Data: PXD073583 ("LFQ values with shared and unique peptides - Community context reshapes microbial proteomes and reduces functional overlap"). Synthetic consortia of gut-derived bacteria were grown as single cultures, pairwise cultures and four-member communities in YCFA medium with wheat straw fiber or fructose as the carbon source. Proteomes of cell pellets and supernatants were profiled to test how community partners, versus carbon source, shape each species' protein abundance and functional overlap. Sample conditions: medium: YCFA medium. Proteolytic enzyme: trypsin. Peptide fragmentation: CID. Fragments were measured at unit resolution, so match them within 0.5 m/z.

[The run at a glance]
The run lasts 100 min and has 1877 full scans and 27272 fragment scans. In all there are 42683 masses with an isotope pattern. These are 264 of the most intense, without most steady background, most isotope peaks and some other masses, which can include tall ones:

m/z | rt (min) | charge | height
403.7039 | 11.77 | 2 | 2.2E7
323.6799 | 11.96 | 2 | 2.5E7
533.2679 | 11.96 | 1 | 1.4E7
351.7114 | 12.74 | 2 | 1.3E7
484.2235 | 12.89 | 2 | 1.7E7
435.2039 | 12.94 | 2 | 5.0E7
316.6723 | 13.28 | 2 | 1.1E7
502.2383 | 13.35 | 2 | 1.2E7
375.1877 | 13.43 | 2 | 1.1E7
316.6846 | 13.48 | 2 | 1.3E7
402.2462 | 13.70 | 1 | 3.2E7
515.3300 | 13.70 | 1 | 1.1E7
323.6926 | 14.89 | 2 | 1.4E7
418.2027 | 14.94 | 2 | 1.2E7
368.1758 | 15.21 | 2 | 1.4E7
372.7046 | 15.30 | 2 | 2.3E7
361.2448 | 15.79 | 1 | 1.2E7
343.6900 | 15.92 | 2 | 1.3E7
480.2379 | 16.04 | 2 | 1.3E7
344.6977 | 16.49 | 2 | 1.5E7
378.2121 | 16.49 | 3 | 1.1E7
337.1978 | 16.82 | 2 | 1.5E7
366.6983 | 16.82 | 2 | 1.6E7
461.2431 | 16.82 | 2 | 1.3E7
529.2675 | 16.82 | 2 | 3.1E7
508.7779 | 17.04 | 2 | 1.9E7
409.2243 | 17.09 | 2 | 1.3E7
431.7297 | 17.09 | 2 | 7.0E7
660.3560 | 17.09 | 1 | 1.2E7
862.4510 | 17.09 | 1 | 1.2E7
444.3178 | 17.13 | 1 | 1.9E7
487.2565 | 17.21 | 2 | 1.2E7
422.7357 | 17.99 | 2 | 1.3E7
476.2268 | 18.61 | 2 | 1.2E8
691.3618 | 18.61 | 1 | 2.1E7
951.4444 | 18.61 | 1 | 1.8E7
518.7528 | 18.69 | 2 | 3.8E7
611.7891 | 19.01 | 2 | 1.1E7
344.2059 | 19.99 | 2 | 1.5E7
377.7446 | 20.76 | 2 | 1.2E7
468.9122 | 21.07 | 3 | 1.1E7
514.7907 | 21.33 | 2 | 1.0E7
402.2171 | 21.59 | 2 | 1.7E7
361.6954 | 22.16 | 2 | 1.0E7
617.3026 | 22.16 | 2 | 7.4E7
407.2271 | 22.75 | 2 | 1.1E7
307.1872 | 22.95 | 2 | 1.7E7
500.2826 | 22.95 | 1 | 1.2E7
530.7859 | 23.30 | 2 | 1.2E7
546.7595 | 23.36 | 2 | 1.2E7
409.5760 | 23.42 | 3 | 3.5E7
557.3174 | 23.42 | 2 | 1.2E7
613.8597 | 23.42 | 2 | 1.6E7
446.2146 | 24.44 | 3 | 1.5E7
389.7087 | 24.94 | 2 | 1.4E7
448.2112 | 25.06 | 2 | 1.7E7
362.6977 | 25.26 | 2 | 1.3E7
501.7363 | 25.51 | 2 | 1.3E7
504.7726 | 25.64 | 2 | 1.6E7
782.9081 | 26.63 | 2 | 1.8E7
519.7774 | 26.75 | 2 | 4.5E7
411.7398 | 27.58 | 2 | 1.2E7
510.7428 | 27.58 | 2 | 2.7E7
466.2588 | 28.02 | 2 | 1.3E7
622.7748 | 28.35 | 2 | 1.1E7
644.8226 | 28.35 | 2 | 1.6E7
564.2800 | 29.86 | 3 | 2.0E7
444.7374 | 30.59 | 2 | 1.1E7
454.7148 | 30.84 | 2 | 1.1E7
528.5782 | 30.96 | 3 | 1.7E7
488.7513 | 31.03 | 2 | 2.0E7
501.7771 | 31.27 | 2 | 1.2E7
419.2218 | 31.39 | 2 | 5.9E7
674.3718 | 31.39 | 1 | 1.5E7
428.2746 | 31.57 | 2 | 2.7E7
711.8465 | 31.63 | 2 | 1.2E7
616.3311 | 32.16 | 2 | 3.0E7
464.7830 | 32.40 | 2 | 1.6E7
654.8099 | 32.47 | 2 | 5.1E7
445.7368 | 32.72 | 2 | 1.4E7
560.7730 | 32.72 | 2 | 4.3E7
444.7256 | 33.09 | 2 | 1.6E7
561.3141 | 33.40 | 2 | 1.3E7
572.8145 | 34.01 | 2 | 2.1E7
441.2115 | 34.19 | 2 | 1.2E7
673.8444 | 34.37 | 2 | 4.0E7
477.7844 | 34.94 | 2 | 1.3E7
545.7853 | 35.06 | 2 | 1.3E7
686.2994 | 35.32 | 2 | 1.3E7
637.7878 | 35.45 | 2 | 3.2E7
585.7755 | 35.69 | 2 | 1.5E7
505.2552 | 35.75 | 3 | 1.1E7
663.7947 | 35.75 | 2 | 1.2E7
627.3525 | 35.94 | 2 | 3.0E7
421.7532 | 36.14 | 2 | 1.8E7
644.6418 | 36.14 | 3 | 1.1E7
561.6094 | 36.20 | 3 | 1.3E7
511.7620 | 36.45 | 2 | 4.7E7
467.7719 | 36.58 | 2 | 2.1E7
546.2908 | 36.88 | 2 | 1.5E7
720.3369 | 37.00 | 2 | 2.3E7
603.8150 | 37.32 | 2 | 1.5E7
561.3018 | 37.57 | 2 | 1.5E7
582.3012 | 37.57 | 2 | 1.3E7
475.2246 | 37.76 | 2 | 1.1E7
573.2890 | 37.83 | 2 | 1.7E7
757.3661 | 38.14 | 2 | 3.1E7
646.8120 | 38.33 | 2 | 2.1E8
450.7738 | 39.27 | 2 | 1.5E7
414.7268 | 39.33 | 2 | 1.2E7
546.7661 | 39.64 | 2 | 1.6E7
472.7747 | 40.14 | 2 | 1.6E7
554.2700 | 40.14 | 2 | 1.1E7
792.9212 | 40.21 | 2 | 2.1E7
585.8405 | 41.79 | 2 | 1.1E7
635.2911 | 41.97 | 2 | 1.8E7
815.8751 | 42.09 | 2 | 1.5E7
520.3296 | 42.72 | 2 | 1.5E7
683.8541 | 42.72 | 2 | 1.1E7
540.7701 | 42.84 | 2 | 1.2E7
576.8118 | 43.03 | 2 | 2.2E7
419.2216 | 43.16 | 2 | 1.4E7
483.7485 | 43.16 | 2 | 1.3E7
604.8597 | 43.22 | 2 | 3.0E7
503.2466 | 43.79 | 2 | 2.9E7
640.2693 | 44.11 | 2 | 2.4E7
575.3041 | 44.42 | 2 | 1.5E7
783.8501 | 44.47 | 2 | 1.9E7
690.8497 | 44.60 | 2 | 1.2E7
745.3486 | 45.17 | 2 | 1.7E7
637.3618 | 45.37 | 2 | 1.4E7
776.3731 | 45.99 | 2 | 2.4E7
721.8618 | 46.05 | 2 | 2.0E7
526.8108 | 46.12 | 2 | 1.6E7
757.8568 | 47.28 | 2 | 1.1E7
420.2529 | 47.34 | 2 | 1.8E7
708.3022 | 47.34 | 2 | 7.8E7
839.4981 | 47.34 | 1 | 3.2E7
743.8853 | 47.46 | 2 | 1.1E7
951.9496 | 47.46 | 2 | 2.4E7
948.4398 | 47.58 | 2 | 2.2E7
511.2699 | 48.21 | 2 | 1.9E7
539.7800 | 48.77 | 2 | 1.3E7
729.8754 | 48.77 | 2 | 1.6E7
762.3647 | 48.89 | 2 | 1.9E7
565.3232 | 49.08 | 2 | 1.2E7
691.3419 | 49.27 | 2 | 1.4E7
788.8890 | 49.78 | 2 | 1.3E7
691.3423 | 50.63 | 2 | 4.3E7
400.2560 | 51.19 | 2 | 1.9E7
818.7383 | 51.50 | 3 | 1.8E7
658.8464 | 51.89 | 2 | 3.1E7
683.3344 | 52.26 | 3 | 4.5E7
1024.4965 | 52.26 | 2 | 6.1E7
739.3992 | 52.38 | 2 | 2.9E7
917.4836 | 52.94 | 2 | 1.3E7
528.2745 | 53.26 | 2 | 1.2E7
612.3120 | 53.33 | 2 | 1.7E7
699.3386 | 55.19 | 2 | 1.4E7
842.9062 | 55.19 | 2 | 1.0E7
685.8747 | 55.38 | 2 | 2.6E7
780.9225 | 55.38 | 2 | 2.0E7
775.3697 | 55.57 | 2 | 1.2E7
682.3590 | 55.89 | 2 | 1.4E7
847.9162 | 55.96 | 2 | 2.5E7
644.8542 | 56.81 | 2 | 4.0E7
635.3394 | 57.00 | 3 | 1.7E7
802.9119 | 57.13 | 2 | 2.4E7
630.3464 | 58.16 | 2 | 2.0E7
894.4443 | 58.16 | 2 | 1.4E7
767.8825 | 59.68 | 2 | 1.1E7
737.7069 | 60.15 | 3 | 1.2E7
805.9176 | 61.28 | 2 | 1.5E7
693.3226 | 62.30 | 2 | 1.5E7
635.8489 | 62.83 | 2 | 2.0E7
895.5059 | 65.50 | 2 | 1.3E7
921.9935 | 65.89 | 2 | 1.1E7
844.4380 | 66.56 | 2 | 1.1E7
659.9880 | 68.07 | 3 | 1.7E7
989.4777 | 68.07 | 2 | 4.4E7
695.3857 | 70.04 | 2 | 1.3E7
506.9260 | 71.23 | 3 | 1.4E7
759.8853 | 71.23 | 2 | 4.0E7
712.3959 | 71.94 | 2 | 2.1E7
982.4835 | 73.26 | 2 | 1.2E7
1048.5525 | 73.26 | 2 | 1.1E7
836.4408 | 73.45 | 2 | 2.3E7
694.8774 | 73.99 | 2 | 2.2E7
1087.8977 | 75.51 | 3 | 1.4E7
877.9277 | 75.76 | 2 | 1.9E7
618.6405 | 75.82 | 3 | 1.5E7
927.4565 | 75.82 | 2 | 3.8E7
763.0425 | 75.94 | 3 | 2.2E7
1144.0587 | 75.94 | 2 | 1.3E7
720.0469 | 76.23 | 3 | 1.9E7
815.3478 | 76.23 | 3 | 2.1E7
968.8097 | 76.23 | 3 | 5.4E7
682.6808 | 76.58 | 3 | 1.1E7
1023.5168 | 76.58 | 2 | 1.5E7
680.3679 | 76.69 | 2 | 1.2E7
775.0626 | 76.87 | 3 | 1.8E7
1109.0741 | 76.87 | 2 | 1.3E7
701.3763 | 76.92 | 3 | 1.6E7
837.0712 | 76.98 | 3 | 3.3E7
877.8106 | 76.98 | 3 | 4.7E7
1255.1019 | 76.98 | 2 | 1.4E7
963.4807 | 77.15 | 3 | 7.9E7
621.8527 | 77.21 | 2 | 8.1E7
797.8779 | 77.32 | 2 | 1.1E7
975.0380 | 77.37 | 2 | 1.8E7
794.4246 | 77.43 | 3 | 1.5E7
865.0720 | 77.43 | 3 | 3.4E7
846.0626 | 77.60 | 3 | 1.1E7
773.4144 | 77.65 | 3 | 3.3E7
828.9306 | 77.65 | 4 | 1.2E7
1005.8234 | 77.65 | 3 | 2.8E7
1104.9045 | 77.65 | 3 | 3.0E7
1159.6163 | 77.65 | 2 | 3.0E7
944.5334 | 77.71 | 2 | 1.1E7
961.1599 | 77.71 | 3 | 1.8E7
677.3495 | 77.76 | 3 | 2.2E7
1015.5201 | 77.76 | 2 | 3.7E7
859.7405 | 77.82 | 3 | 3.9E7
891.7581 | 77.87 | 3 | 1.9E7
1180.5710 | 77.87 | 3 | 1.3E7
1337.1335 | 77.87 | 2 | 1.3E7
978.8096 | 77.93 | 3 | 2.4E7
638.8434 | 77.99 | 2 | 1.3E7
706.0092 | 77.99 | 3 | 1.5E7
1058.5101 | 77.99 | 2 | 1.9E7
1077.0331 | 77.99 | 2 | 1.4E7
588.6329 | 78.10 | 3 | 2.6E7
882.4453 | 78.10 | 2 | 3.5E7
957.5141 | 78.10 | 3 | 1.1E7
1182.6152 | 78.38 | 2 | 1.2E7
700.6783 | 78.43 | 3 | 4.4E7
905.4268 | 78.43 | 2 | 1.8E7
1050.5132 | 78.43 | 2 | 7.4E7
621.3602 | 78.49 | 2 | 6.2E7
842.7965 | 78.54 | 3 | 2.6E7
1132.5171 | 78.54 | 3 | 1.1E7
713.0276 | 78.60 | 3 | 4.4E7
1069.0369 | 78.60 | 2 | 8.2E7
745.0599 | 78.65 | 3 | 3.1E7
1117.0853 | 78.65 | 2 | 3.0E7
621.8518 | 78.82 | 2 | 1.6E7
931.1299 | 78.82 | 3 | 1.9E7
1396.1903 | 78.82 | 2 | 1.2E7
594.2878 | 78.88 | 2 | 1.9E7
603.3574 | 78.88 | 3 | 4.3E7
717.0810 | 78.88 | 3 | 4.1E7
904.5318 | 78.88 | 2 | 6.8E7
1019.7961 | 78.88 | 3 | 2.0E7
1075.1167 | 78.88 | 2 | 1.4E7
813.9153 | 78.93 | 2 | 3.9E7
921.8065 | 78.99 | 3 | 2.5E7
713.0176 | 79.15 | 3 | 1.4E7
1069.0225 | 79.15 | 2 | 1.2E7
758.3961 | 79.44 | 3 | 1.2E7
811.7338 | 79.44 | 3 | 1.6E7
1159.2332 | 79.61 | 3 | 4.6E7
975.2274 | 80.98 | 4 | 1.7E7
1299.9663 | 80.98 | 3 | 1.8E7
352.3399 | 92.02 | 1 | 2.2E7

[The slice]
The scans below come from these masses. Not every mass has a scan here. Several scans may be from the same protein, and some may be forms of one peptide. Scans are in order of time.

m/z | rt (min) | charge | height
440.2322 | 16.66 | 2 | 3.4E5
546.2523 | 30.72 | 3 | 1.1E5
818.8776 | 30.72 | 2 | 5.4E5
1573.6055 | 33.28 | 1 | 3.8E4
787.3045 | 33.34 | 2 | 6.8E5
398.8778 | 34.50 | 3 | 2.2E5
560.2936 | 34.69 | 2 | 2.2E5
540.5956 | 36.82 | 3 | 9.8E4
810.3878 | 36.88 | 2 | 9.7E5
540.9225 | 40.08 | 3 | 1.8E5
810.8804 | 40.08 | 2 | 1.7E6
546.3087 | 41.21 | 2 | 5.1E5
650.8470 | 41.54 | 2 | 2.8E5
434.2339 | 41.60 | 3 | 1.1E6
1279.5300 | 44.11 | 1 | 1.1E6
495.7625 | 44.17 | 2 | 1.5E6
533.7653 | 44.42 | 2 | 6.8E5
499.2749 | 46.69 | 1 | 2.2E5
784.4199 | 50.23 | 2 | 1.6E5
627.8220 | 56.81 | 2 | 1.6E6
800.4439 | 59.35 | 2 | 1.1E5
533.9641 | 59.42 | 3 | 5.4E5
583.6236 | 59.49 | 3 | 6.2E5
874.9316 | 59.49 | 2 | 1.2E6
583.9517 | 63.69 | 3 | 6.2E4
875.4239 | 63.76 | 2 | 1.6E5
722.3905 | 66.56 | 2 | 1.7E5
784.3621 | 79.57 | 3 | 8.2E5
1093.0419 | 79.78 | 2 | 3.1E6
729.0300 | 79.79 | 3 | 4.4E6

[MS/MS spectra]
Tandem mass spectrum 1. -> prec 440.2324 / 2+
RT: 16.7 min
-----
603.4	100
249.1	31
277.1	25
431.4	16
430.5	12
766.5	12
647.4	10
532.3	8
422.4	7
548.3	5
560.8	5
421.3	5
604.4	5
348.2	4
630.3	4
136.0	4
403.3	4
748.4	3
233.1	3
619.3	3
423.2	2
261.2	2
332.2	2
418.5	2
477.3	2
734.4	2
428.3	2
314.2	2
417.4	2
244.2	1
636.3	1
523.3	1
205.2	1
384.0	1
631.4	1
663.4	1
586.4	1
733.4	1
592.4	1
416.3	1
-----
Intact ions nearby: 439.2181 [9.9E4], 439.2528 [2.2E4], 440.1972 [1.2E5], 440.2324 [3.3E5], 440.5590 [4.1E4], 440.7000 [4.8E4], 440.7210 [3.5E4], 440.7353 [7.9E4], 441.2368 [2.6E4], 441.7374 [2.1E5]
Best hit: IYAEAANK - 0.99
Source protein: UPF0397 protein SAMN02745229_00068 (SAMN02745229_00068, A0A1M5PQR2, Butyrivibrio fibrisolvens)
Assigned peaks:
603.4  y6
249.1  a2
277.1  b2
431.4  precursor-H2O^2+
766.5  y7
532.3  y5
548.3  b5
604.4  y6 13C
348.2  b3
136.0  imm Y
403.3  y4
748.4  y7-H2O
619.3  b6
261.2  y2
332.2  y3
477.3  b4
733.4  b7

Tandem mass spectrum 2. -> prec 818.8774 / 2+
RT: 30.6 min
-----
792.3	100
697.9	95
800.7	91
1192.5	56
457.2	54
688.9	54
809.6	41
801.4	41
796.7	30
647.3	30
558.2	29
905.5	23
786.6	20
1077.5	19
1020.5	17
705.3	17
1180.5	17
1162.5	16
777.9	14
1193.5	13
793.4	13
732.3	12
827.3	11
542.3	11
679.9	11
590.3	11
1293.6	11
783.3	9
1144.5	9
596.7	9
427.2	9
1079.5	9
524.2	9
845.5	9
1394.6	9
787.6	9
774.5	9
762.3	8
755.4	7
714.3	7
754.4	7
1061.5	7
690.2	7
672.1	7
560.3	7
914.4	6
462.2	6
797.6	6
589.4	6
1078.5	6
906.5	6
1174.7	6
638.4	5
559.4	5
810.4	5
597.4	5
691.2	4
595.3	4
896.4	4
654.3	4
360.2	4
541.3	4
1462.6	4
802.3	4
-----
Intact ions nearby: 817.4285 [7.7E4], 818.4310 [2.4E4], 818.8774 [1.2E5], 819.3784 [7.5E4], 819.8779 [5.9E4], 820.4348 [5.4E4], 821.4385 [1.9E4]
Best hit: IETTN[Deamidated]GDISM[Oxidation]TPGQR - 0.98
Source protein: ATPase components of ABC transporters with duplicated ATPase domains (SAMN02745229_00952, A0A1M5W8L7, Butyrivibrio fibrisolvens)
Assigned peaks:
792.3  y7
697.9  y13^2+
1192.5  y11
457.2  y4
688.9  y13-H2O^2+
809.6  precursor-H2O^2+
647.3  y12^2+
558.2  y5
905.5  y8
1077.5  y10
1020.5  y9
705.3  y6
1180.5  b11
1162.5  b11-H2O
1193.5  y11 13C
793.4  y7 13C
732.3  b7
827.3  b8-H2O
542.3  b5-H2O
1293.6  y12
596.7  y11^2+
427.2  b4-H2O
1079.5  b10
845.5  b8
1394.6  y13
762.3  y14^2+
714.3  b7-H2O
1061.5  b10-H2O
560.3  b5
914.4  b9-H2O
589.4  a6
1078.5  y10 13C
906.5  y8 13C
559.4  y5 13C
360.2  y3
541.3  y5-NH3
1462.6  b14

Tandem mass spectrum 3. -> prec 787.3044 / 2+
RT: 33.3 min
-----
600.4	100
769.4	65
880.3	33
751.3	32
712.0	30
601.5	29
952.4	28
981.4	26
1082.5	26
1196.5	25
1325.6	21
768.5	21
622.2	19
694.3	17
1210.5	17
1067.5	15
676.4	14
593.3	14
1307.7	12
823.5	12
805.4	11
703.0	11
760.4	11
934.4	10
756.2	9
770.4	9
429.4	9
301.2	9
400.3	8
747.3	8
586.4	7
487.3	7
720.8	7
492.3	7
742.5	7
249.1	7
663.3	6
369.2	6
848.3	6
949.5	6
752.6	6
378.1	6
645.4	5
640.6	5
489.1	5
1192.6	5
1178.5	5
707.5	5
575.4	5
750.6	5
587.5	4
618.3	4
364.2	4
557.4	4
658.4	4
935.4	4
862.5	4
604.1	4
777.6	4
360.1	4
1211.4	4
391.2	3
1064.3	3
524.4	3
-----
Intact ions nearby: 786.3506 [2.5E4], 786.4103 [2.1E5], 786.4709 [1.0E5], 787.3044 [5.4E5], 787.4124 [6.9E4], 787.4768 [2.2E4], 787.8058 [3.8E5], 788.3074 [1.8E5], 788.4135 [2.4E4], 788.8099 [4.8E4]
Best hit: TVYQTTEEDEEDD - 0.99
Source protein: ATPase components of ABC transporters with duplicated ATPase domains (SAMN02745229_00952, A0A1M5W8L7, Butyrivibrio fibrisolvens)
Assigned peaks:
880.3  y7
751.3  y6
952.4  b8
981.4  y8
1082.5  y9
1196.5  b10
1325.6  b11
622.2  y5
694.3  b6
1210.5  y10
1067.5  b9
676.4  b6-H2O
593.3  b5
1307.7  b11-H2O
823.5  b7
805.4  b7-H2O
934.4  b8-H2O
492.3  b4
249.1  y2
378.1  y3
489.1  y4-H2O
1178.5  b10-H2O
575.4  b5-H2O
364.2  b3
604.1  y5-H2O
360.1  y3-H2O
1211.4  y10 13C
1064.3  y9-H2O

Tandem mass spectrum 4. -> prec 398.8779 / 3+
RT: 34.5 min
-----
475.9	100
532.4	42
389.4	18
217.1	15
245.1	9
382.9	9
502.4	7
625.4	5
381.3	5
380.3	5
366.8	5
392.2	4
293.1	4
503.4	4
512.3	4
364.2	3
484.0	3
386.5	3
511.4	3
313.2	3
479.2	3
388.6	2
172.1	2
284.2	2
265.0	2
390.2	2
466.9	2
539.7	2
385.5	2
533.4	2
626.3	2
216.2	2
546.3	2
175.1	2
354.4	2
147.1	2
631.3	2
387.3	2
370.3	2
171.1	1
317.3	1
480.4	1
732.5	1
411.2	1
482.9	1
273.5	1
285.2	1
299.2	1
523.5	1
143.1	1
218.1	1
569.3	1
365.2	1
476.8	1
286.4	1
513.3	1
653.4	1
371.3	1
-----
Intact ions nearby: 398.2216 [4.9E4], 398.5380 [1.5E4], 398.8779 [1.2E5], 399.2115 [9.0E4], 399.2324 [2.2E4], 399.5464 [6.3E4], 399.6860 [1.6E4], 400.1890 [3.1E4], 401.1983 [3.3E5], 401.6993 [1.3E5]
Best hit: MLFAGEDGVKK - 0.99
Source protein: ATPase components of ABC transporters with duplicated ATPase domains (SAMN02745229_00952, A0A1M5W8L7, Butyrivibrio fibrisolvens)
Assigned peaks:
475.9  y9^2+
532.4  y10^2+
217.1  a2
245.1  b2
382.9  b7^2+
366.8  y7^2+
392.2  b3
364.2  a3

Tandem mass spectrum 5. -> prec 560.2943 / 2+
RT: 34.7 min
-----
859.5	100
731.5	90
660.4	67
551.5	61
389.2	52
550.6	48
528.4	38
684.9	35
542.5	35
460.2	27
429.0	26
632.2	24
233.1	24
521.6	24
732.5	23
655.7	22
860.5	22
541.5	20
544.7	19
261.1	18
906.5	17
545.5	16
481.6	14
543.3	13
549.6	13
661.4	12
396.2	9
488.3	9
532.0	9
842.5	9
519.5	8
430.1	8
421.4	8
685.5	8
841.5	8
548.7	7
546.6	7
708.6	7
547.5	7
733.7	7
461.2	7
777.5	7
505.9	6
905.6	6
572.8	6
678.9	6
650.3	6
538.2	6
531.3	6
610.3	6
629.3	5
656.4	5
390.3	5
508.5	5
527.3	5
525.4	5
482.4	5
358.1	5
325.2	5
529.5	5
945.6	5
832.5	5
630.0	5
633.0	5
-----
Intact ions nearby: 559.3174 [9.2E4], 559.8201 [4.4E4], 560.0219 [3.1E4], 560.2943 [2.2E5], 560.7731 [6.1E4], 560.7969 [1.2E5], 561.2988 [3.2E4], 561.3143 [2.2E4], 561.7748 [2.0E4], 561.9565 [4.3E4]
Best hit: M[Oxidation]IQAN[Deamidated]GVTLR - 0.98
Source protein: ATPase components of ABC transporters with duplicated ATPase domains (SAMN02745229_00952, A0A1M5W8L7, Butyrivibrio fibrisolvens)
Assigned peaks:
859.5  y8
731.5  y7
660.4  y6
551.5  precursor-H2O^2+
389.2  y3 or b3
460.2  b4
632.2  b6
233.1  a2
732.5  y7 13C
860.5  y8 13C
261.1  b2
545.5  y5
661.4  y6 13C
488.3  y4
842.5  y8-NH3
841.5  y8-H2O
546.6  y5 13C
461.2  b4 13C
527.3  y5-H2O
945.6  b9
832.5  b8
633.0  b6 13C

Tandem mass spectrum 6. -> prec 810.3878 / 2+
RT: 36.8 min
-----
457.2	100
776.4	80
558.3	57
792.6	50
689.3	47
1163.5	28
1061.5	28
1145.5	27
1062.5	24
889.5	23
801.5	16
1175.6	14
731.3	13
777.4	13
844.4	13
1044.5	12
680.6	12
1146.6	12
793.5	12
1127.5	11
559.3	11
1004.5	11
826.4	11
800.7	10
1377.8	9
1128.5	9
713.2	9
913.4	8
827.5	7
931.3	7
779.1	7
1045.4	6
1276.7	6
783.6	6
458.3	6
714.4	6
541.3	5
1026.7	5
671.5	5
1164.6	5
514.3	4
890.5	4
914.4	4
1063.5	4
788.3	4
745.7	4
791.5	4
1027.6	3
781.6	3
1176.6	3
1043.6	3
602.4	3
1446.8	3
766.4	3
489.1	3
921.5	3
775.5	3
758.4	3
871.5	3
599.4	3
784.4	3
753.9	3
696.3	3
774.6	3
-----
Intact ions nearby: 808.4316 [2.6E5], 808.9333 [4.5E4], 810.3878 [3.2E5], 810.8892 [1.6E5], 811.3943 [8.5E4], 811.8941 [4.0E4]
Relative to scan 2, this peptide measures about 16.98 Da lighter. Shared peaks include scan 2's y4 and y5. Shifted by that mass: scan 2's b10 to 1062.5, b11 to 1163.5, y11 to 1175.6, y12 to 1276.7, y13 to 1377.8.
Best hit: IETTNGDISMTPGQR - 0.99
Source protein: ATPase components of ABC transporters with duplicated ATPase domains (SAMN02745229_00952, A0A1M5W8L7, Butyrivibrio fibrisolvens)
Assigned peaks:
457.2  y4
776.4  y7
558.3  y5
689.3  y6
1163.5  b11
1061.5  y10
1145.5  b11-H2O
1062.5  b10
889.5  y8
801.5  precursor-H2O^2+
1175.6  y11
731.3  b7
777.4  y7 13C
844.4  b8
1044.5  b10-H2O or y10-NH3
1146.6  b11-H2O 13C
559.3  b5
1004.5  y9
826.4  b8-H2O
1377.8  y13
913.4  b9-H2O
931.3  b9
1276.7  y12
458.3  y4 13C
1164.6  b11 13C
890.5  y8 13C
1063.5  b10 13C
1176.6  y11 13C
1043.6  y10-H2O
758.4  y7-H2O
871.5  y8-H2O
599.4  b6-NH3
753.9  y14^2+

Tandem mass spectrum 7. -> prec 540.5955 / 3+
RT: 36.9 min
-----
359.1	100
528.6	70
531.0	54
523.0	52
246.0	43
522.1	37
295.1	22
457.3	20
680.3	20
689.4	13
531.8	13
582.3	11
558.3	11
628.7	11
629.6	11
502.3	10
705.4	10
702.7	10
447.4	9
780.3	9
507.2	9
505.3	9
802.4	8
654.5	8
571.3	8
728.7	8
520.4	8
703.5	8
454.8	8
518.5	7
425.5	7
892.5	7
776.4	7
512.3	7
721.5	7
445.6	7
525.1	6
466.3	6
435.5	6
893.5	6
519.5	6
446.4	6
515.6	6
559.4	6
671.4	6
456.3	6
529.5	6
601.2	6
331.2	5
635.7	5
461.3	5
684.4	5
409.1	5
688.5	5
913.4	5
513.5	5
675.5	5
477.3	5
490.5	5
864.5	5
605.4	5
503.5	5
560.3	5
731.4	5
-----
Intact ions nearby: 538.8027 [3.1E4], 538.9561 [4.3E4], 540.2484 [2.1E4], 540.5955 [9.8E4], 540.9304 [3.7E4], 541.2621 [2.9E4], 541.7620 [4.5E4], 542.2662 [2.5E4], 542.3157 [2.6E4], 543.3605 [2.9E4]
Same neutral mass as scan 6, in a different charge state and at about the same time. The peaks in common include that scan's b7, y4, y5, y6 and y7.
Best hit: IETTNGDISMTPGQR - 0.99
Source protein: ATPase components of ABC transporters with duplicated ATPase domains (SAMN02745229_00952, A0A1M5W8L7, Butyrivibrio fibrisolvens)
Assigned peaks:
457.3  y4
680.3  y13-H2O^2+
689.4  y6
582.3  b11^2+
558.3  y5
776.4  y7
671.4  y6-H2O
731.4  b7

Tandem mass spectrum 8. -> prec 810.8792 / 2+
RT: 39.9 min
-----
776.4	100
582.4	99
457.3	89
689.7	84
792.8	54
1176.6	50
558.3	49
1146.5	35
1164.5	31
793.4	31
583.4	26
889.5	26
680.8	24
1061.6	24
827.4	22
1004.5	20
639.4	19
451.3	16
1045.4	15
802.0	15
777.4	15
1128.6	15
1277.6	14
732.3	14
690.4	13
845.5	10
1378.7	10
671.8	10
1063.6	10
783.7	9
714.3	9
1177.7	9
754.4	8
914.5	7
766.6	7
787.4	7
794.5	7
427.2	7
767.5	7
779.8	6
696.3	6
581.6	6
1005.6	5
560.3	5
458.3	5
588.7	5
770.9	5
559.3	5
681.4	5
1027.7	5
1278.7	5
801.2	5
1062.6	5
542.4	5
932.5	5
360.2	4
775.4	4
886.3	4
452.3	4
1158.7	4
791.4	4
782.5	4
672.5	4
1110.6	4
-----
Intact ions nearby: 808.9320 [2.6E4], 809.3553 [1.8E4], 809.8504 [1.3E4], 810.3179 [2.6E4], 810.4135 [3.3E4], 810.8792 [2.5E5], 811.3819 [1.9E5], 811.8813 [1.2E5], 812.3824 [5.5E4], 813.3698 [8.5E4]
Against scan 7, the neutral mass is about 0.98 Da heavier. Shared peaks include that scan's y4, y5 and y7.
Best hit: IETTN[Deamidated]GDISMTPGQR - 0.99
Source protein: ATPase components of ABC transporters with duplicated ATPase domains (SAMN02745229_00952, A0A1M5W8L7, Butyrivibrio fibrisolvens)
Assigned peaks:
776.4  y7
457.3  y4
689.7  y13^2+
1176.6  y11
558.3  y5
1146.5  b11-H2O
1164.5  b11
889.5  y8
1061.6  y10
827.4  b8-H2O
1004.5  y9
639.4  y12^2+
1045.4  b10-H2O
802.0  precursor-H2O^2+
777.4  y7 13C
1277.6  y12
732.3  b7
845.5  b8
1378.7  y13
1063.6  b10
714.3  b7-H2O
1177.7  y11 13C
754.4  y14^2+
914.5  b9-H2O
427.2  b4-H2O
1005.6  y9 13C
560.3  b5
458.3  y4 13C
559.3  y5 13C
1278.7  y12 13C
1062.6  y10 13C
542.4  b5-H2O
932.5  b9
360.2  y3
1158.7  y11-H2O

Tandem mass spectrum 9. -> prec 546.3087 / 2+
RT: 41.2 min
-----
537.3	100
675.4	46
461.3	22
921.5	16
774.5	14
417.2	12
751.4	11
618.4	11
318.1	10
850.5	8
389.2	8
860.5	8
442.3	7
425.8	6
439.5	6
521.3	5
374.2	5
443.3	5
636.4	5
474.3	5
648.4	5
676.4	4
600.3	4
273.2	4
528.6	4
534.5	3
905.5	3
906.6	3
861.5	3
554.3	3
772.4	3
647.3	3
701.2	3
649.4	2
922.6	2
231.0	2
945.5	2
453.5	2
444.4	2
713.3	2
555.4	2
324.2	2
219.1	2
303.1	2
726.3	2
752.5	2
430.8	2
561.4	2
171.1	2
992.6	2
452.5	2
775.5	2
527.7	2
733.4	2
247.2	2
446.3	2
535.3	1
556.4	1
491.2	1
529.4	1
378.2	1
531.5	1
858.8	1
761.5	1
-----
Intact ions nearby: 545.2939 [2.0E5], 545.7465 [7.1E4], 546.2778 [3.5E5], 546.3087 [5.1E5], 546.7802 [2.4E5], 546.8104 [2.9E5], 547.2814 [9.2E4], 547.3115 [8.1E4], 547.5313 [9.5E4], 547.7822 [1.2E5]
Best hit: VAFVGGTELAK - 0.99
Source protein: ATPase components of ABC transporters with duplicated ATPase domains (SAMN02745229_00952, A0A1M5W8L7, Butyrivibrio fibrisolvens)
Assigned peaks:
537.3  precursor-H2O^2+
675.4  y7
461.3  y9^2+
921.5  y9
774.5  y8
417.2  b4
618.4  y6
318.1  b3
389.2  a4
442.3  y4-H2O
474.3  b5
676.4  y7 13C
600.3  y6-H2O
922.6  y9 13C
945.5  b10
775.5  y8 13C

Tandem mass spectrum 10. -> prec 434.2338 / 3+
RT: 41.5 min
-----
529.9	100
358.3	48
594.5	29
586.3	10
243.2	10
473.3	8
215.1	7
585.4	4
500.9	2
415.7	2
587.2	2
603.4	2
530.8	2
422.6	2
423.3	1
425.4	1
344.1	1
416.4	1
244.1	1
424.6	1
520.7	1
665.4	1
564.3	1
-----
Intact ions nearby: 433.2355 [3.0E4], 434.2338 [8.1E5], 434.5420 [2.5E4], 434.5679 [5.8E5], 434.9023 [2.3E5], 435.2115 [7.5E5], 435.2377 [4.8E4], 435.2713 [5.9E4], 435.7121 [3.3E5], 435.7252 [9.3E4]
Best hit: IELDDIRPSSR - 0.99
Source protein: ATPase components of ABC transporters with duplicated ATPase domains (SAMN02745229_00952, A0A1M5W8L7, Butyrivibrio fibrisolvens)
Assigned peaks:
529.9  y9^2+
358.3  y6^2+
594.5  y10^2+
586.3  b5
243.2  b2
473.3  y8^2+
215.1  a2
415.7  y7^2+
587.2  b5 13C

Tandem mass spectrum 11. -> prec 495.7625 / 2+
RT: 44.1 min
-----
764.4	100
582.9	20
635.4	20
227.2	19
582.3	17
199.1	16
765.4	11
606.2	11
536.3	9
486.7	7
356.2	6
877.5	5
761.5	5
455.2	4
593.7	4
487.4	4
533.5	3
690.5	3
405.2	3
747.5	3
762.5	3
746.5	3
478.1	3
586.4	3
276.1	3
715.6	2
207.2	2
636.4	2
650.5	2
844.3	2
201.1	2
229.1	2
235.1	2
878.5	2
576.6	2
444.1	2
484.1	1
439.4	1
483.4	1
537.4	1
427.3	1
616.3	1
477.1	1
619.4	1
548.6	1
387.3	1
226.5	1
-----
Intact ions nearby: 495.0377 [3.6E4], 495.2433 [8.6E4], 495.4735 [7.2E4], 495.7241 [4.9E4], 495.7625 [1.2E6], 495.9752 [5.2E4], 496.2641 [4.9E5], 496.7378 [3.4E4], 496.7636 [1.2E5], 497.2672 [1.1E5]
Best hit: LLEVMEEK - 0.99
Source protein: ATPase components of ABC transporters with duplicated ATPase domains (SAMN02745229_00952, A0A1M5W8L7, Butyrivibrio fibrisolvens)
Assigned peaks:
764.4  y6
635.4  y5
227.2  b2
199.1  a2
765.4  y6 13C
536.3  y4
356.2  b3
877.5  y7
455.2  b4
405.2  y3
746.5  y6-H2O
586.4  b5
276.1  y2
636.4  y5 13C
878.5  y7 13C
537.4  y4 13C

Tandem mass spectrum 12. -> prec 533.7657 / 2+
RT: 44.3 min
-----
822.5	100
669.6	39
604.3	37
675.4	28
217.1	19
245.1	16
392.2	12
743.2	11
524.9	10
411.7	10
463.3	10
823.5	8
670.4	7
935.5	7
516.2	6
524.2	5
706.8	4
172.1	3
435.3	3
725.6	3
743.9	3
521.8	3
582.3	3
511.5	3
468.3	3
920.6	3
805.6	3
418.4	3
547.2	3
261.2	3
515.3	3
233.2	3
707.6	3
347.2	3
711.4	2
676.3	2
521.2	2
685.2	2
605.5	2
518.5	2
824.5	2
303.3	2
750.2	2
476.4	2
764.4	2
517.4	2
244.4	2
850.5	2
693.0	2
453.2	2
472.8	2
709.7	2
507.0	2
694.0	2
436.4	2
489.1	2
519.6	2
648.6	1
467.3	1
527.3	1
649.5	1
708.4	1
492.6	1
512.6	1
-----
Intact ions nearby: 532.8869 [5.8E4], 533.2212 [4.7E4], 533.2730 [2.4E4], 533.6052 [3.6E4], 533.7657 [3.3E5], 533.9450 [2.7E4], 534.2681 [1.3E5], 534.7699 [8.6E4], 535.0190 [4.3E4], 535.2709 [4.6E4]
Against scan 4, the neutral mass is about 128.10 Da lighter. Recurring here: scan 4's b2 and b3. Shifted by that mass, divided by the ion's charge: scan 4's y9^2+ to 411.7 (y8^2+ here), y10^2+ to 468.3 (y9^2+ here).
Best hit: MLFAGEDGVK - 0.99
Source protein: ATPase components of ABC transporters with duplicated ATPase domains (SAMN02745229_00952, A0A1M5W8L7, Butyrivibrio fibrisolvens)
Assigned peaks:
822.5  y8
604.3  y6
675.4  y7
217.1  a2
245.1  b2
392.2  b3
524.9  precursor-H2O^2+
411.7  y8^2+
463.3  b4
823.5  y8 13C
935.5  y9
435.3  a4
468.3  y9^2+
920.6  b9
418.4  y4
676.3  y7 13C
605.5  y6 13C
303.3  y3

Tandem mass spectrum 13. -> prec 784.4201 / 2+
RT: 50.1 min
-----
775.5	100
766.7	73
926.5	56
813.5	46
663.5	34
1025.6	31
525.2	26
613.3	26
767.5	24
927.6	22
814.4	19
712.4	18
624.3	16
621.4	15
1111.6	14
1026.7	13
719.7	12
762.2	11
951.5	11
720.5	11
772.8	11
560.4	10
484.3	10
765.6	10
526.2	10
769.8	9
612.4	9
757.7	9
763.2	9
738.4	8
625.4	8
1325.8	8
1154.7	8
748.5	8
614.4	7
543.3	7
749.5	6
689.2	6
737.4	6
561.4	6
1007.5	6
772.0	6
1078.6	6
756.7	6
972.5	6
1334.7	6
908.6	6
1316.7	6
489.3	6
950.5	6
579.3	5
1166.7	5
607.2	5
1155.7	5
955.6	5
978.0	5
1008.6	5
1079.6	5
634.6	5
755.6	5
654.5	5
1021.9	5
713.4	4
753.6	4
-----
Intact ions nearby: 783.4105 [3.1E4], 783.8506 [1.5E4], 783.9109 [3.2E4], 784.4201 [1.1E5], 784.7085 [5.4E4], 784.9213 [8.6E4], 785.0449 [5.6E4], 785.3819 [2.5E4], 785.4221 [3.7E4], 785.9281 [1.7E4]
Best hit: EIGNEVLTVEHLSK - 0.99
Source protein: ATPase components of ABC transporters with duplicated ATPase domains (SAMN02745229_00952, A0A1M5W8L7, Butyrivibrio fibrisolvens)
Assigned peaks:
775.5  precursor-H2O^2+
926.5  y8
813.5  y7
663.5  y12^2+
1025.6  y9
525.2  b5-H2O
613.3  y5
927.6  y8 13C
814.4  y7 13C
712.4  y6
624.3  b6-H2O
1026.7  y9 13C
484.3  y4
738.4  b7-NH3
1325.8  y12
1154.7  y10
543.3  b5
737.4  b7-H2O
1334.7  b12
1316.7  b12-H2O
1155.7  y10 13C
955.6  b9
713.4  y6 13C

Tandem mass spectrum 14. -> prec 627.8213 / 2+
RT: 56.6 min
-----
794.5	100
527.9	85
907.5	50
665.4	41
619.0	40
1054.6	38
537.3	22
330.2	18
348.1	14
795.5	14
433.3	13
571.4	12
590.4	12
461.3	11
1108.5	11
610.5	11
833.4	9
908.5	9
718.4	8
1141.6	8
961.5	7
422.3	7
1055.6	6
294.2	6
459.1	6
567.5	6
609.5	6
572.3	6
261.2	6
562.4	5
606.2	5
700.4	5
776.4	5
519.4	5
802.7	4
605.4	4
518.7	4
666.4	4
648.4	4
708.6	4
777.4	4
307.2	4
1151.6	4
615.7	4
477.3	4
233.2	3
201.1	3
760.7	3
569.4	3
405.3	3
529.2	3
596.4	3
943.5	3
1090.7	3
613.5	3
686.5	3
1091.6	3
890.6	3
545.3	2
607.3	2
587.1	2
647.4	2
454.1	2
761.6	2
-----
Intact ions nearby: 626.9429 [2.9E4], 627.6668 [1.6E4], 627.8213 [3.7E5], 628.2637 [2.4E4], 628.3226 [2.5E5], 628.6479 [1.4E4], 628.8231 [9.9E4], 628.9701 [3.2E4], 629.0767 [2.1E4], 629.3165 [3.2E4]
Best hit: LSFLEQDQFK - 0.99
Source protein: ATPase components of ABC transporters with duplicated ATPase domains (SAMN02745229_00952, A0A1M5W8L7, Butyrivibrio fibrisolvens)
Assigned peaks:
794.5  y6
527.9  y8^2+
907.5  y7
665.4  y5
619.0  precursor-H2O^2+
1054.6  y8
537.3  y4
330.2  b3-H2O
348.1  b3
795.5  y6 13C
433.3  a4
571.4  y9^2+
590.4  b5
461.3  b4
1108.5  b9
833.4  b7
908.5  y7 13C
718.4  b6
1141.6  y9
961.5  b8
422.3  y3
1055.6  y8 13C
294.2  y2
700.4  b6-H2O
776.4  y6-H2O
666.4  y5 13C
648.4  y5-NH3
201.1  b2
405.3  y3-NH3
943.5  b8-H2O
647.4  y5-H2O

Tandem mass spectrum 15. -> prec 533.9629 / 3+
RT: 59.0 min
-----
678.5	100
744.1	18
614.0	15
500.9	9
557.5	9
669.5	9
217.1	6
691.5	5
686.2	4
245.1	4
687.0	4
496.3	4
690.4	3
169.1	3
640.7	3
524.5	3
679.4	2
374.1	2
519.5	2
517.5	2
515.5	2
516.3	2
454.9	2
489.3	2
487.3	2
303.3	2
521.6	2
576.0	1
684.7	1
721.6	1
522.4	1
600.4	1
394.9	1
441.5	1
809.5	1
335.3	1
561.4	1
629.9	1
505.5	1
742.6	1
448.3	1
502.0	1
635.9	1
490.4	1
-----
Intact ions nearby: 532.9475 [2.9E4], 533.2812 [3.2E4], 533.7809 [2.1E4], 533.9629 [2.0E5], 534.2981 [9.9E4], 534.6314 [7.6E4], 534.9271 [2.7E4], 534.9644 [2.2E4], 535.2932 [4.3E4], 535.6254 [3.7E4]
Best hit: IMEILPDGSLIDKR - 0.99
Source protein: ATPase components of ABC transporters with duplicated ATPase domains (SAMN02745229_00952, A0A1M5W8L7, Butyrivibrio fibrisolvens)
Assigned peaks:
678.5  y12^2+
744.1  y13^2+
614.0  y11^2+
500.9  y9^2+
557.5  y10^2+
669.5  y12-H2O^2+ or a6
217.1  a2
245.1  b2
496.3  y13^3+
374.1  b3

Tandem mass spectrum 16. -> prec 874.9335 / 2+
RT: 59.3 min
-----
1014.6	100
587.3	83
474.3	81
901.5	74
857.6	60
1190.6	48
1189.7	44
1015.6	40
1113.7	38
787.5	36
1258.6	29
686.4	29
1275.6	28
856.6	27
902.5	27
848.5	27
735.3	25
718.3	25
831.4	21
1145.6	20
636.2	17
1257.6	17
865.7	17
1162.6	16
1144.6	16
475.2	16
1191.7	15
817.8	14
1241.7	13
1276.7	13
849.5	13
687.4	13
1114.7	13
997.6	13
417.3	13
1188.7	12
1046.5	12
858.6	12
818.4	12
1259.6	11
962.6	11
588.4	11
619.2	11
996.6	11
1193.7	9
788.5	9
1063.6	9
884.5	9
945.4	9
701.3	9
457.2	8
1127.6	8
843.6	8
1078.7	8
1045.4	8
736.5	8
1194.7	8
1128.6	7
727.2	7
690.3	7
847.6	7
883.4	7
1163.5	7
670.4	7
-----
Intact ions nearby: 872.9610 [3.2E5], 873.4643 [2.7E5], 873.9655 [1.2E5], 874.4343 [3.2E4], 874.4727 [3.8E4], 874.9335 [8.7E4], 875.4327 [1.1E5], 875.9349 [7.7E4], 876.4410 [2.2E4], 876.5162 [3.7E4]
Best hit: YDDNQVLNTVIGGNAR - 0.99
Source protein: ATPase components of ABC transporters with duplicated ATPase domains (SAMN02745229_00952, A0A1M5W8L7, Butyrivibrio fibrisolvens)
Assigned peaks:
1014.6  y10
587.3  y6
474.3  y5
901.5  y9
1015.6  y10 13C
1113.7  y11
787.5  y8
1258.6  b11-NH3
686.4  y7
1275.6  b11
902.5  y9 13C
848.5  b7
735.3  b6
718.3  b6-NH3
831.4  b7-NH3
1145.6  b10-NH3
636.2  b5
1257.6  b11-H2O
1162.6  b10
1144.6  b10-H2O
475.2  y5 13C
1241.7  y12
1276.7  b11 13C
849.5  b7 13C
687.4  y7 13C
1114.7  y11 13C
997.6  y10-NH3
417.3  y4
1046.5  b9-NH3
1259.6  b11-NH3 13C
962.6  b8
588.4  y6 13C
619.2  b5-NH3
996.6  y10-H2O
788.5  y8 13C
1063.6  b9
884.5  y9-NH3
945.4  b8-NH3
457.2  y5-NH3
1045.4  b9-H2O
736.5  b6 13C
883.4  y9-H2O
1163.5  b10 13C

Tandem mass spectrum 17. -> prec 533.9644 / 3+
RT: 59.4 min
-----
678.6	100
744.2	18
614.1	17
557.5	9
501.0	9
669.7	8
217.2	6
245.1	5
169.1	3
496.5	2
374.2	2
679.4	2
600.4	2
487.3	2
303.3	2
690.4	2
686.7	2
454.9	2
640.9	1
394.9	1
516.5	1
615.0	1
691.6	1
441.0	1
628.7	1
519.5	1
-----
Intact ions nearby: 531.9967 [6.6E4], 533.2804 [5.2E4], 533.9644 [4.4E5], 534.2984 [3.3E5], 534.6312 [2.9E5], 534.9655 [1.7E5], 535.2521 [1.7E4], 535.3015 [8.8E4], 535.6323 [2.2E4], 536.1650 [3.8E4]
The same precursor as scan 15 and at about the same time. Recurring here: scan 15's b2, b3, y9^2+, y10^2+, y11^2+, y12^2+, y13^2+ and y13^3+.
Best hit: IMEILPDGSLIDKR - 0.99
Source protein: ATPase components of ABC transporters with duplicated ATPase domains (SAMN02745229_00952, A0A1M5W8L7, Butyrivibrio fibrisolvens)
Assigned peaks:
678.6  y12^2+
744.2  y13^2+
614.1  y11^2+
557.5  y10^2+
501.0  y9^2+
217.2  a2
245.1  b2
496.5  y13^3+
374.2  b3

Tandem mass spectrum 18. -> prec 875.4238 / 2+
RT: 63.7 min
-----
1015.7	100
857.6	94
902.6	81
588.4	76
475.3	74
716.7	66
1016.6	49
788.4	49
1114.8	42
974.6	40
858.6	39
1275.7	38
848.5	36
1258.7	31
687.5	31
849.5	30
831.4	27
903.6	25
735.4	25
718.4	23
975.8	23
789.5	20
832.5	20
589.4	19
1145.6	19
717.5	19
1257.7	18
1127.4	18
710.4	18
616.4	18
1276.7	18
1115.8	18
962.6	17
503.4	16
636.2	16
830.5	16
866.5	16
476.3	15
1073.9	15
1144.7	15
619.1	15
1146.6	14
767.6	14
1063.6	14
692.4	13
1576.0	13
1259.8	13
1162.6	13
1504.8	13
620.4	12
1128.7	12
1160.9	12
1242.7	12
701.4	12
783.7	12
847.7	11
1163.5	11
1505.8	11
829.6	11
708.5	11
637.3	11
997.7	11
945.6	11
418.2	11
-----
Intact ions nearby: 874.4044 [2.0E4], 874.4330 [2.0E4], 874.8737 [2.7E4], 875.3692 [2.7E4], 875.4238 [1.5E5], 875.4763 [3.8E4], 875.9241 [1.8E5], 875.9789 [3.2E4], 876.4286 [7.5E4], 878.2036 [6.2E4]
Against scan 16, this peptide measures about 0.98 Da heavier. Recurring here: scan 16's b5, b6, b7, b8, b9, b10 and b11.
Best hit: YDDNQVLNTVIGGN[Deamidated]AR - 0.95
Source protein: ATPase components of ABC transporters with duplicated ATPase domains (SAMN02745229_00952, A0A1M5W8L7, Butyrivibrio fibrisolvens)
Assigned peaks:
1015.7  y10
902.6  y9
588.4  y6
475.3  y5
1016.6  y10 13C
788.4  y8
1114.8  y11
1275.7  b11
848.5  b7
1258.7  b11-NH3
687.5  y7
831.4  b7-NH3
903.6  y9 13C
735.4  b6
718.4  b6-NH3
789.5  y8 13C
589.4  y6 13C
1145.6  b10-NH3
1257.7  b11-H2O
1276.7  b11 13C
1115.8  y11 13C
962.6  b8
636.2  b5
830.5  b7-H2O
866.5  precursor-H2O^2+
476.3  y5 13C
1144.7  b10-H2O
1146.6  b10-NH3 13C
1063.6  b9
1259.8  b11-NH3 13C
1162.6  b10
1504.8  b14
1242.7  y12
1163.5  b10 13C
1505.8  b14 13C
418.2  y4

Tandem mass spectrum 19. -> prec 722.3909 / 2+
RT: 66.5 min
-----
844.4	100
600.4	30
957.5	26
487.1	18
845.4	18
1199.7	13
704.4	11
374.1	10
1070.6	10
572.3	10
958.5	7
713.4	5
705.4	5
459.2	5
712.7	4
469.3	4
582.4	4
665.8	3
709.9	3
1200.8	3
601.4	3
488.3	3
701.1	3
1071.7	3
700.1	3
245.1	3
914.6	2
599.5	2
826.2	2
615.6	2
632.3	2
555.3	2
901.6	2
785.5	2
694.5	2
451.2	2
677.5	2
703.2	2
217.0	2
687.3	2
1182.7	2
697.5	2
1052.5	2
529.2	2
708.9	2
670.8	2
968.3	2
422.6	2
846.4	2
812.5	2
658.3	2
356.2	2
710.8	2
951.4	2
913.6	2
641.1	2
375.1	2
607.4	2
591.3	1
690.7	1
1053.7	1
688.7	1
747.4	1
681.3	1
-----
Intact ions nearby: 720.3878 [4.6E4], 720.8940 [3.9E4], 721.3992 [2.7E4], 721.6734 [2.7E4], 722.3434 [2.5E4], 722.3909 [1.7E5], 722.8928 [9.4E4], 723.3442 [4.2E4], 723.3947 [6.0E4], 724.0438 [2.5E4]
Best hit: IMEILPDGSLIDK - 0.99
Source protein: ATPase components of ABC transporters with duplicated ATPase domains (SAMN02745229_00952, A0A1M5W8L7, Butyrivibrio fibrisolvens)
Assigned peaks:
844.4  y8
600.4  b5
957.5  y9
487.1  b4
845.4  y8 13C
1199.7  y11
374.1  b3
1070.6  y10
572.3  a5
958.5  y9 13C
713.4  precursor-H2O^2+
459.2  a4
469.3  b4-H2O
582.4  b5-H2O
665.8  y12^2+
1200.8  y11 13C
601.4  b5 13C
488.3  y4
1071.7  y10 13C
632.3  y6

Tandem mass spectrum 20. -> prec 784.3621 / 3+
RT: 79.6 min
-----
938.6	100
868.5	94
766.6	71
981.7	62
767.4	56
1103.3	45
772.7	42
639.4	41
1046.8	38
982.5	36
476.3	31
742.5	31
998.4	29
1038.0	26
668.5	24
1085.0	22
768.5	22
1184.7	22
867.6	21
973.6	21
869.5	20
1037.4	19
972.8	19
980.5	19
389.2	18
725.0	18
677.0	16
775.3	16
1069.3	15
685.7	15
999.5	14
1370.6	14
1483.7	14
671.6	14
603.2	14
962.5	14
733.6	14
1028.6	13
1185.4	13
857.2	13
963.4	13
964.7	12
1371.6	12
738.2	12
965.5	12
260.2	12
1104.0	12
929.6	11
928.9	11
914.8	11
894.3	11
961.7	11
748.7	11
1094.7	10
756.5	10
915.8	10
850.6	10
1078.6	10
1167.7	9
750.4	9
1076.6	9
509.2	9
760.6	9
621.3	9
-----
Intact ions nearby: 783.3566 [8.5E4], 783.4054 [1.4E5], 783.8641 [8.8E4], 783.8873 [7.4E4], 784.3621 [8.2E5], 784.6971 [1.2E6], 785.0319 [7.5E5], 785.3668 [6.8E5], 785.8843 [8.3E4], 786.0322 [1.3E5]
Best hit: EFDNDYTIADWLTQYSEIK - 0.99
Source protein: ATPase components of ABC transporters with duplicated ATPase domains (SAMN02745229_00952, A0A1M5W8L7, Butyrivibrio fibrisolvens)
Assigned peaks:
938.6  b15^2+
868.5  y7
981.7  y8 or b16^2+
767.4  y6
1103.3  b18^2+
639.4  y5
1046.8  b17^2+
476.3  y4
742.5  b12^2+
998.4  b8
668.5  y11-H2O^2+
768.5  y6 13C
1184.7  b10
869.5  y7 13C
980.5  y16^2+ or b8-H2O
389.2  y3
725.0  y12-H2O^2+
685.7  b11^2+
999.5  b8 13C
1370.6  b11
1483.7  b12
603.2  b5-H2O
1371.6  b11 13C
260.2  y2
929.6  b15-H2O^2+
1167.7  y9
750.4  y6-NH3
621.3  b5

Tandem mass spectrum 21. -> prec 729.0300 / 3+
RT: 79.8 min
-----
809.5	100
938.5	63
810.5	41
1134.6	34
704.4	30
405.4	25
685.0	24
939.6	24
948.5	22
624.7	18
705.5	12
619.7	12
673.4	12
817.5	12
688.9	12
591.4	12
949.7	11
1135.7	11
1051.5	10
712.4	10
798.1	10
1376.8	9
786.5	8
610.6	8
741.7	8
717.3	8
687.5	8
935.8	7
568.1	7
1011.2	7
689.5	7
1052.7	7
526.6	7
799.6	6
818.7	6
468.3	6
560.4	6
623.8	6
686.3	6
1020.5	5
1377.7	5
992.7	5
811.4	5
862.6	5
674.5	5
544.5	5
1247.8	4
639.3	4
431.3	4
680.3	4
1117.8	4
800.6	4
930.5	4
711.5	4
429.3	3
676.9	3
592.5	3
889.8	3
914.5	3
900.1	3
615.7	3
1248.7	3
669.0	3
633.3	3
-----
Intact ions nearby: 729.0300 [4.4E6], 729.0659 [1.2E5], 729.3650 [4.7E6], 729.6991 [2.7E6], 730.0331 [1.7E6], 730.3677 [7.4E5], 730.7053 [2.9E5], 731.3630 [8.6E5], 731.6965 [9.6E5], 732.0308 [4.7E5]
Best hit: TTLFQILMGEIEPDEGTYK - 0.99
Source protein: ATPase components of ABC transporters with duplicated ATPase domains (SAMN02745229_00952, A0A1M5W8L7, Butyrivibrio fibrisolvens)
Assigned peaks:
809.5  y7
938.5  y8 or b17^2+
810.5  y7 13C
1134.6  b10
704.4  b6
405.4  y7^2+
685.0  y12^2+
948.5  b8
624.7  b11^2+
705.5  b6 13C
619.7  y11^2+
817.5  b7
688.9  b12^2+
591.4  b5
949.7  b8 13C
1135.7  b10 13C
1051.5  y9
712.4  y6
798.1  y14^2+
1376.8  b12
741.7  y13^2+
687.5  b6-NH3
1052.7  y9 13C
799.6  b7-H2O
818.7  b7 13C
468.3  y4
1377.7  b12 13C
1247.8  b11
930.5  b8-H2O
592.5  b5 13C
1248.7  b11 13C

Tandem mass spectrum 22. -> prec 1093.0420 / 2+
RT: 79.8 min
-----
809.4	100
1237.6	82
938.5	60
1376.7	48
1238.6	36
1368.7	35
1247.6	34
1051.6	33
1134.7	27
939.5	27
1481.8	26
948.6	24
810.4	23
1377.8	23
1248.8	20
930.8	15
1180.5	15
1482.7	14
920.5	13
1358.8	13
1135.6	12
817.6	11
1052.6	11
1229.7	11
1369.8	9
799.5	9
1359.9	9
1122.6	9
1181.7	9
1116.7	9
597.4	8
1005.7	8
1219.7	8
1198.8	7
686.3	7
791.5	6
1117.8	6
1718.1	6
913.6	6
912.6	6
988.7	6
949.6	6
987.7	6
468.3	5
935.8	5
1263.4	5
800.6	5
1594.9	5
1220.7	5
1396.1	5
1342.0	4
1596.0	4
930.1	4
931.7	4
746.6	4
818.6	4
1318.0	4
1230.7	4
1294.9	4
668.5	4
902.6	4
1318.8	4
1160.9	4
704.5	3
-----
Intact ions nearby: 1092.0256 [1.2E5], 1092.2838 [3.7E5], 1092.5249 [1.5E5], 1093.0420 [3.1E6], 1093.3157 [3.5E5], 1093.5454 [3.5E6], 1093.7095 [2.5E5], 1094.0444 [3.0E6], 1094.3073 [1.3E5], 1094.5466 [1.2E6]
The same neutral mass as scan 21, in a different charge state and at about the same time. Shared peaks include that scan's b7, b8, b10, b11, b12, y4, y7 and y9.
Best hit: TTLFQILMGEIEPDEGTYK - 0.99
Source protein: ATPase components of ABC transporters with duplicated ATPase domains (SAMN02745229_00952, A0A1M5W8L7, Butyrivibrio fibrisolvens)
Assigned peaks:
809.4  y7
1237.6  y11
938.5  y8
1376.7  b12
1238.6  y11 13C
1368.7  y12
1247.6  b11
1051.6  y9
1134.7  b10
939.5  y8 13C
1481.8  y13
948.6  b8
810.4  y7 13C
1377.8  b12 13C
1248.8  b11 13C
1180.5  y10
1482.7  y13 13C
920.5  y8-H2O
1358.8  b12-H2O
1135.6  b10 13C
817.6  b7
1052.6  y9 13C
1229.7  b11-H2O
1369.8  y12 13C
799.5  b7-H2O
1359.9  b12-H2O 13C
1181.7  y10 13C
1116.7  b10-H2O
597.4  y5
1005.7  b9
686.3  b6-H2O
791.5  y7-H2O
1117.8  b10-H2O 13C
1718.1  b15
988.7  b9-NH3
949.6  b8 13C
987.7  b9-H2O
468.3  y4
1594.9  y14
1596.0  y14 13C
818.6  b7 13C
704.5  b6

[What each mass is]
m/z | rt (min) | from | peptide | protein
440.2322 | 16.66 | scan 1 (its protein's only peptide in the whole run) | IYAEAANK | UPF0397 protein SAMN02745229_00068 (A0A1M5PQR2) (rests on one peptide)
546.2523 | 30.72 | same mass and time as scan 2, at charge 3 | IETTN[Deamidated]GDISM[Oxidation]TPGQR | ATPase components of ABC transporters with duplicated ATPase domains (A0A1M5W8L7)
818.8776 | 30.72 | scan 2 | IETTN[Deamidated]GDISM[Oxidation]TPGQR | ATPase components of ABC transporters with duplicated ATPase domains (A0A1M5W8L7)
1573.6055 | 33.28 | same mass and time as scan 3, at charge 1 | TVYQTTEEDEEDD | ATPase components of ABC transporters with duplicated ATPase domains (A0A1M5W8L7)
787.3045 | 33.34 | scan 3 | TVYQTTEEDEEDD | ATPase components of ABC transporters with duplicated ATPase domains (A0A1M5W8L7)
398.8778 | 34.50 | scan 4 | MLFAGEDGVKK | ATPase components of ABC transporters with duplicated ATPase domains (A0A1M5W8L7)
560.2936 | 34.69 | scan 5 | M[Oxidation]IQAN[Deamidated]GVTLR | ATPase components of ABC transporters with duplicated ATPase domains (A0A1M5W8L7)
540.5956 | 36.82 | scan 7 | IETTNGDISMTPGQR | ATPase components of ABC transporters with duplicated ATPase domains (A0A1M5W8L7)
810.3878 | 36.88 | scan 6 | IETTNGDISMTPGQR | ATPase components of ABC transporters with duplicated ATPase domains (A0A1M5W8L7)
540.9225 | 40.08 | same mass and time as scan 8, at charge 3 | IETTN[Deamidated]GDISMTPGQR | ATPase components of ABC transporters with duplicated ATPase domains (A0A1M5W8L7)
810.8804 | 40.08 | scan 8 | IETTN[Deamidated]GDISMTPGQR | ATPase components of ABC transporters with duplicated ATPase domains (A0A1M5W8L7)
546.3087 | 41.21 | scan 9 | VAFVGGTELAK | ATPase components of ABC transporters with duplicated ATPase domains (A0A1M5W8L7)
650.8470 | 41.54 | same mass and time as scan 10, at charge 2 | IELDDIRPSSR | ATPase components of ABC transporters with duplicated ATPase domains (A0A1M5W8L7)
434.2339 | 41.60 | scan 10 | IELDDIRPSSR | ATPase components of ABC transporters with duplicated ATPase domains (A0A1M5W8L7)
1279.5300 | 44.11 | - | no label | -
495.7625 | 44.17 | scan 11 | LLEVMEEK | ATPase components of ABC transporters with duplicated ATPase domains (A0A1M5W8L7)
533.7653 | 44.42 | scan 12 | MLFAGEDGVK | ATPase components of ABC transporters with duplicated ATPase domains (A0A1M5W8L7)
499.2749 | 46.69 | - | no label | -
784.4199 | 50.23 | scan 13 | EIGNEVLTVEHLSK | ATPase components of ABC transporters with duplicated ATPase domains (A0A1M5W8L7)
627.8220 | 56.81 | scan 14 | LSFLEQDQFK | ATPase components of ABC transporters with duplicated ATPase domains (A0A1M5W8L7)
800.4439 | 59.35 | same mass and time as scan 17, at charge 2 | IMEILPDGSLIDKR | ATPase components of ABC transporters with duplicated ATPase domains (A0A1M5W8L7)
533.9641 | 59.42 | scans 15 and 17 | IMEILPDGSLIDKR | ATPase components of ABC transporters with duplicated ATPase domains (A0A1M5W8L7)
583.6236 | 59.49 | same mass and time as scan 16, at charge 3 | YDDNQVLNTVIGGNAR | ATPase components of ABC transporters with duplicated ATPase domains (A0A1M5W8L7)
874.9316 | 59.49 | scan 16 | YDDNQVLNTVIGGNAR | ATPase components of ABC transporters with duplicated ATPase domains (A0A1M5W8L7)
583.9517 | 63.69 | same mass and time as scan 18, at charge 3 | YDDNQVLNTVIGGN[Deamidated]AR | ATPase components of ABC transporters with duplicated ATPase domains (A0A1M5W8L7)
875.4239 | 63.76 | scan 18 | YDDNQVLNTVIGGN[Deamidated]AR | ATPase components of ABC transporters with duplicated ATPase domains (A0A1M5W8L7)
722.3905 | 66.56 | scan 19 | IMEILPDGSLIDK | ATPase components of ABC transporters with duplicated ATPase domains (A0A1M5W8L7)
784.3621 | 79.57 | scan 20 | EFDNDYTIADWLTQYSEIK | ATPase components of ABC transporters with duplicated ATPase domains (A0A1M5W8L7)
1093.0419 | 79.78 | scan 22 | TTLFQILMGEIEPDEGTYK | ATPase components of ABC transporters with duplicated ATPase domains (A0A1M5W8L7)
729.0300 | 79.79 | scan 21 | TTLFQILMGEIEPDEGTYK | ATPase components of ABC transporters with duplicated ATPase domains (A0A1M5W8L7)

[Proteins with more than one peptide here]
- Scans 2, 3, 4, 5, 6, 7, 8, 9, 10, 11, 12, 13, 14, 15, 16, 17, 18, 19, 20, 21 and 22: 15 peptides of ATPase components of ABC transporters with duplicated ATPase domains (SAMN02745229_00952, A0A1M5W8L7, Butyrivibrio fibrisolvens). These scans cover residues 1-10, 51-99, 292-302, 314-327, 348-377, 394-412, 424-434, 504-517 and 534-546 of its 546 residues.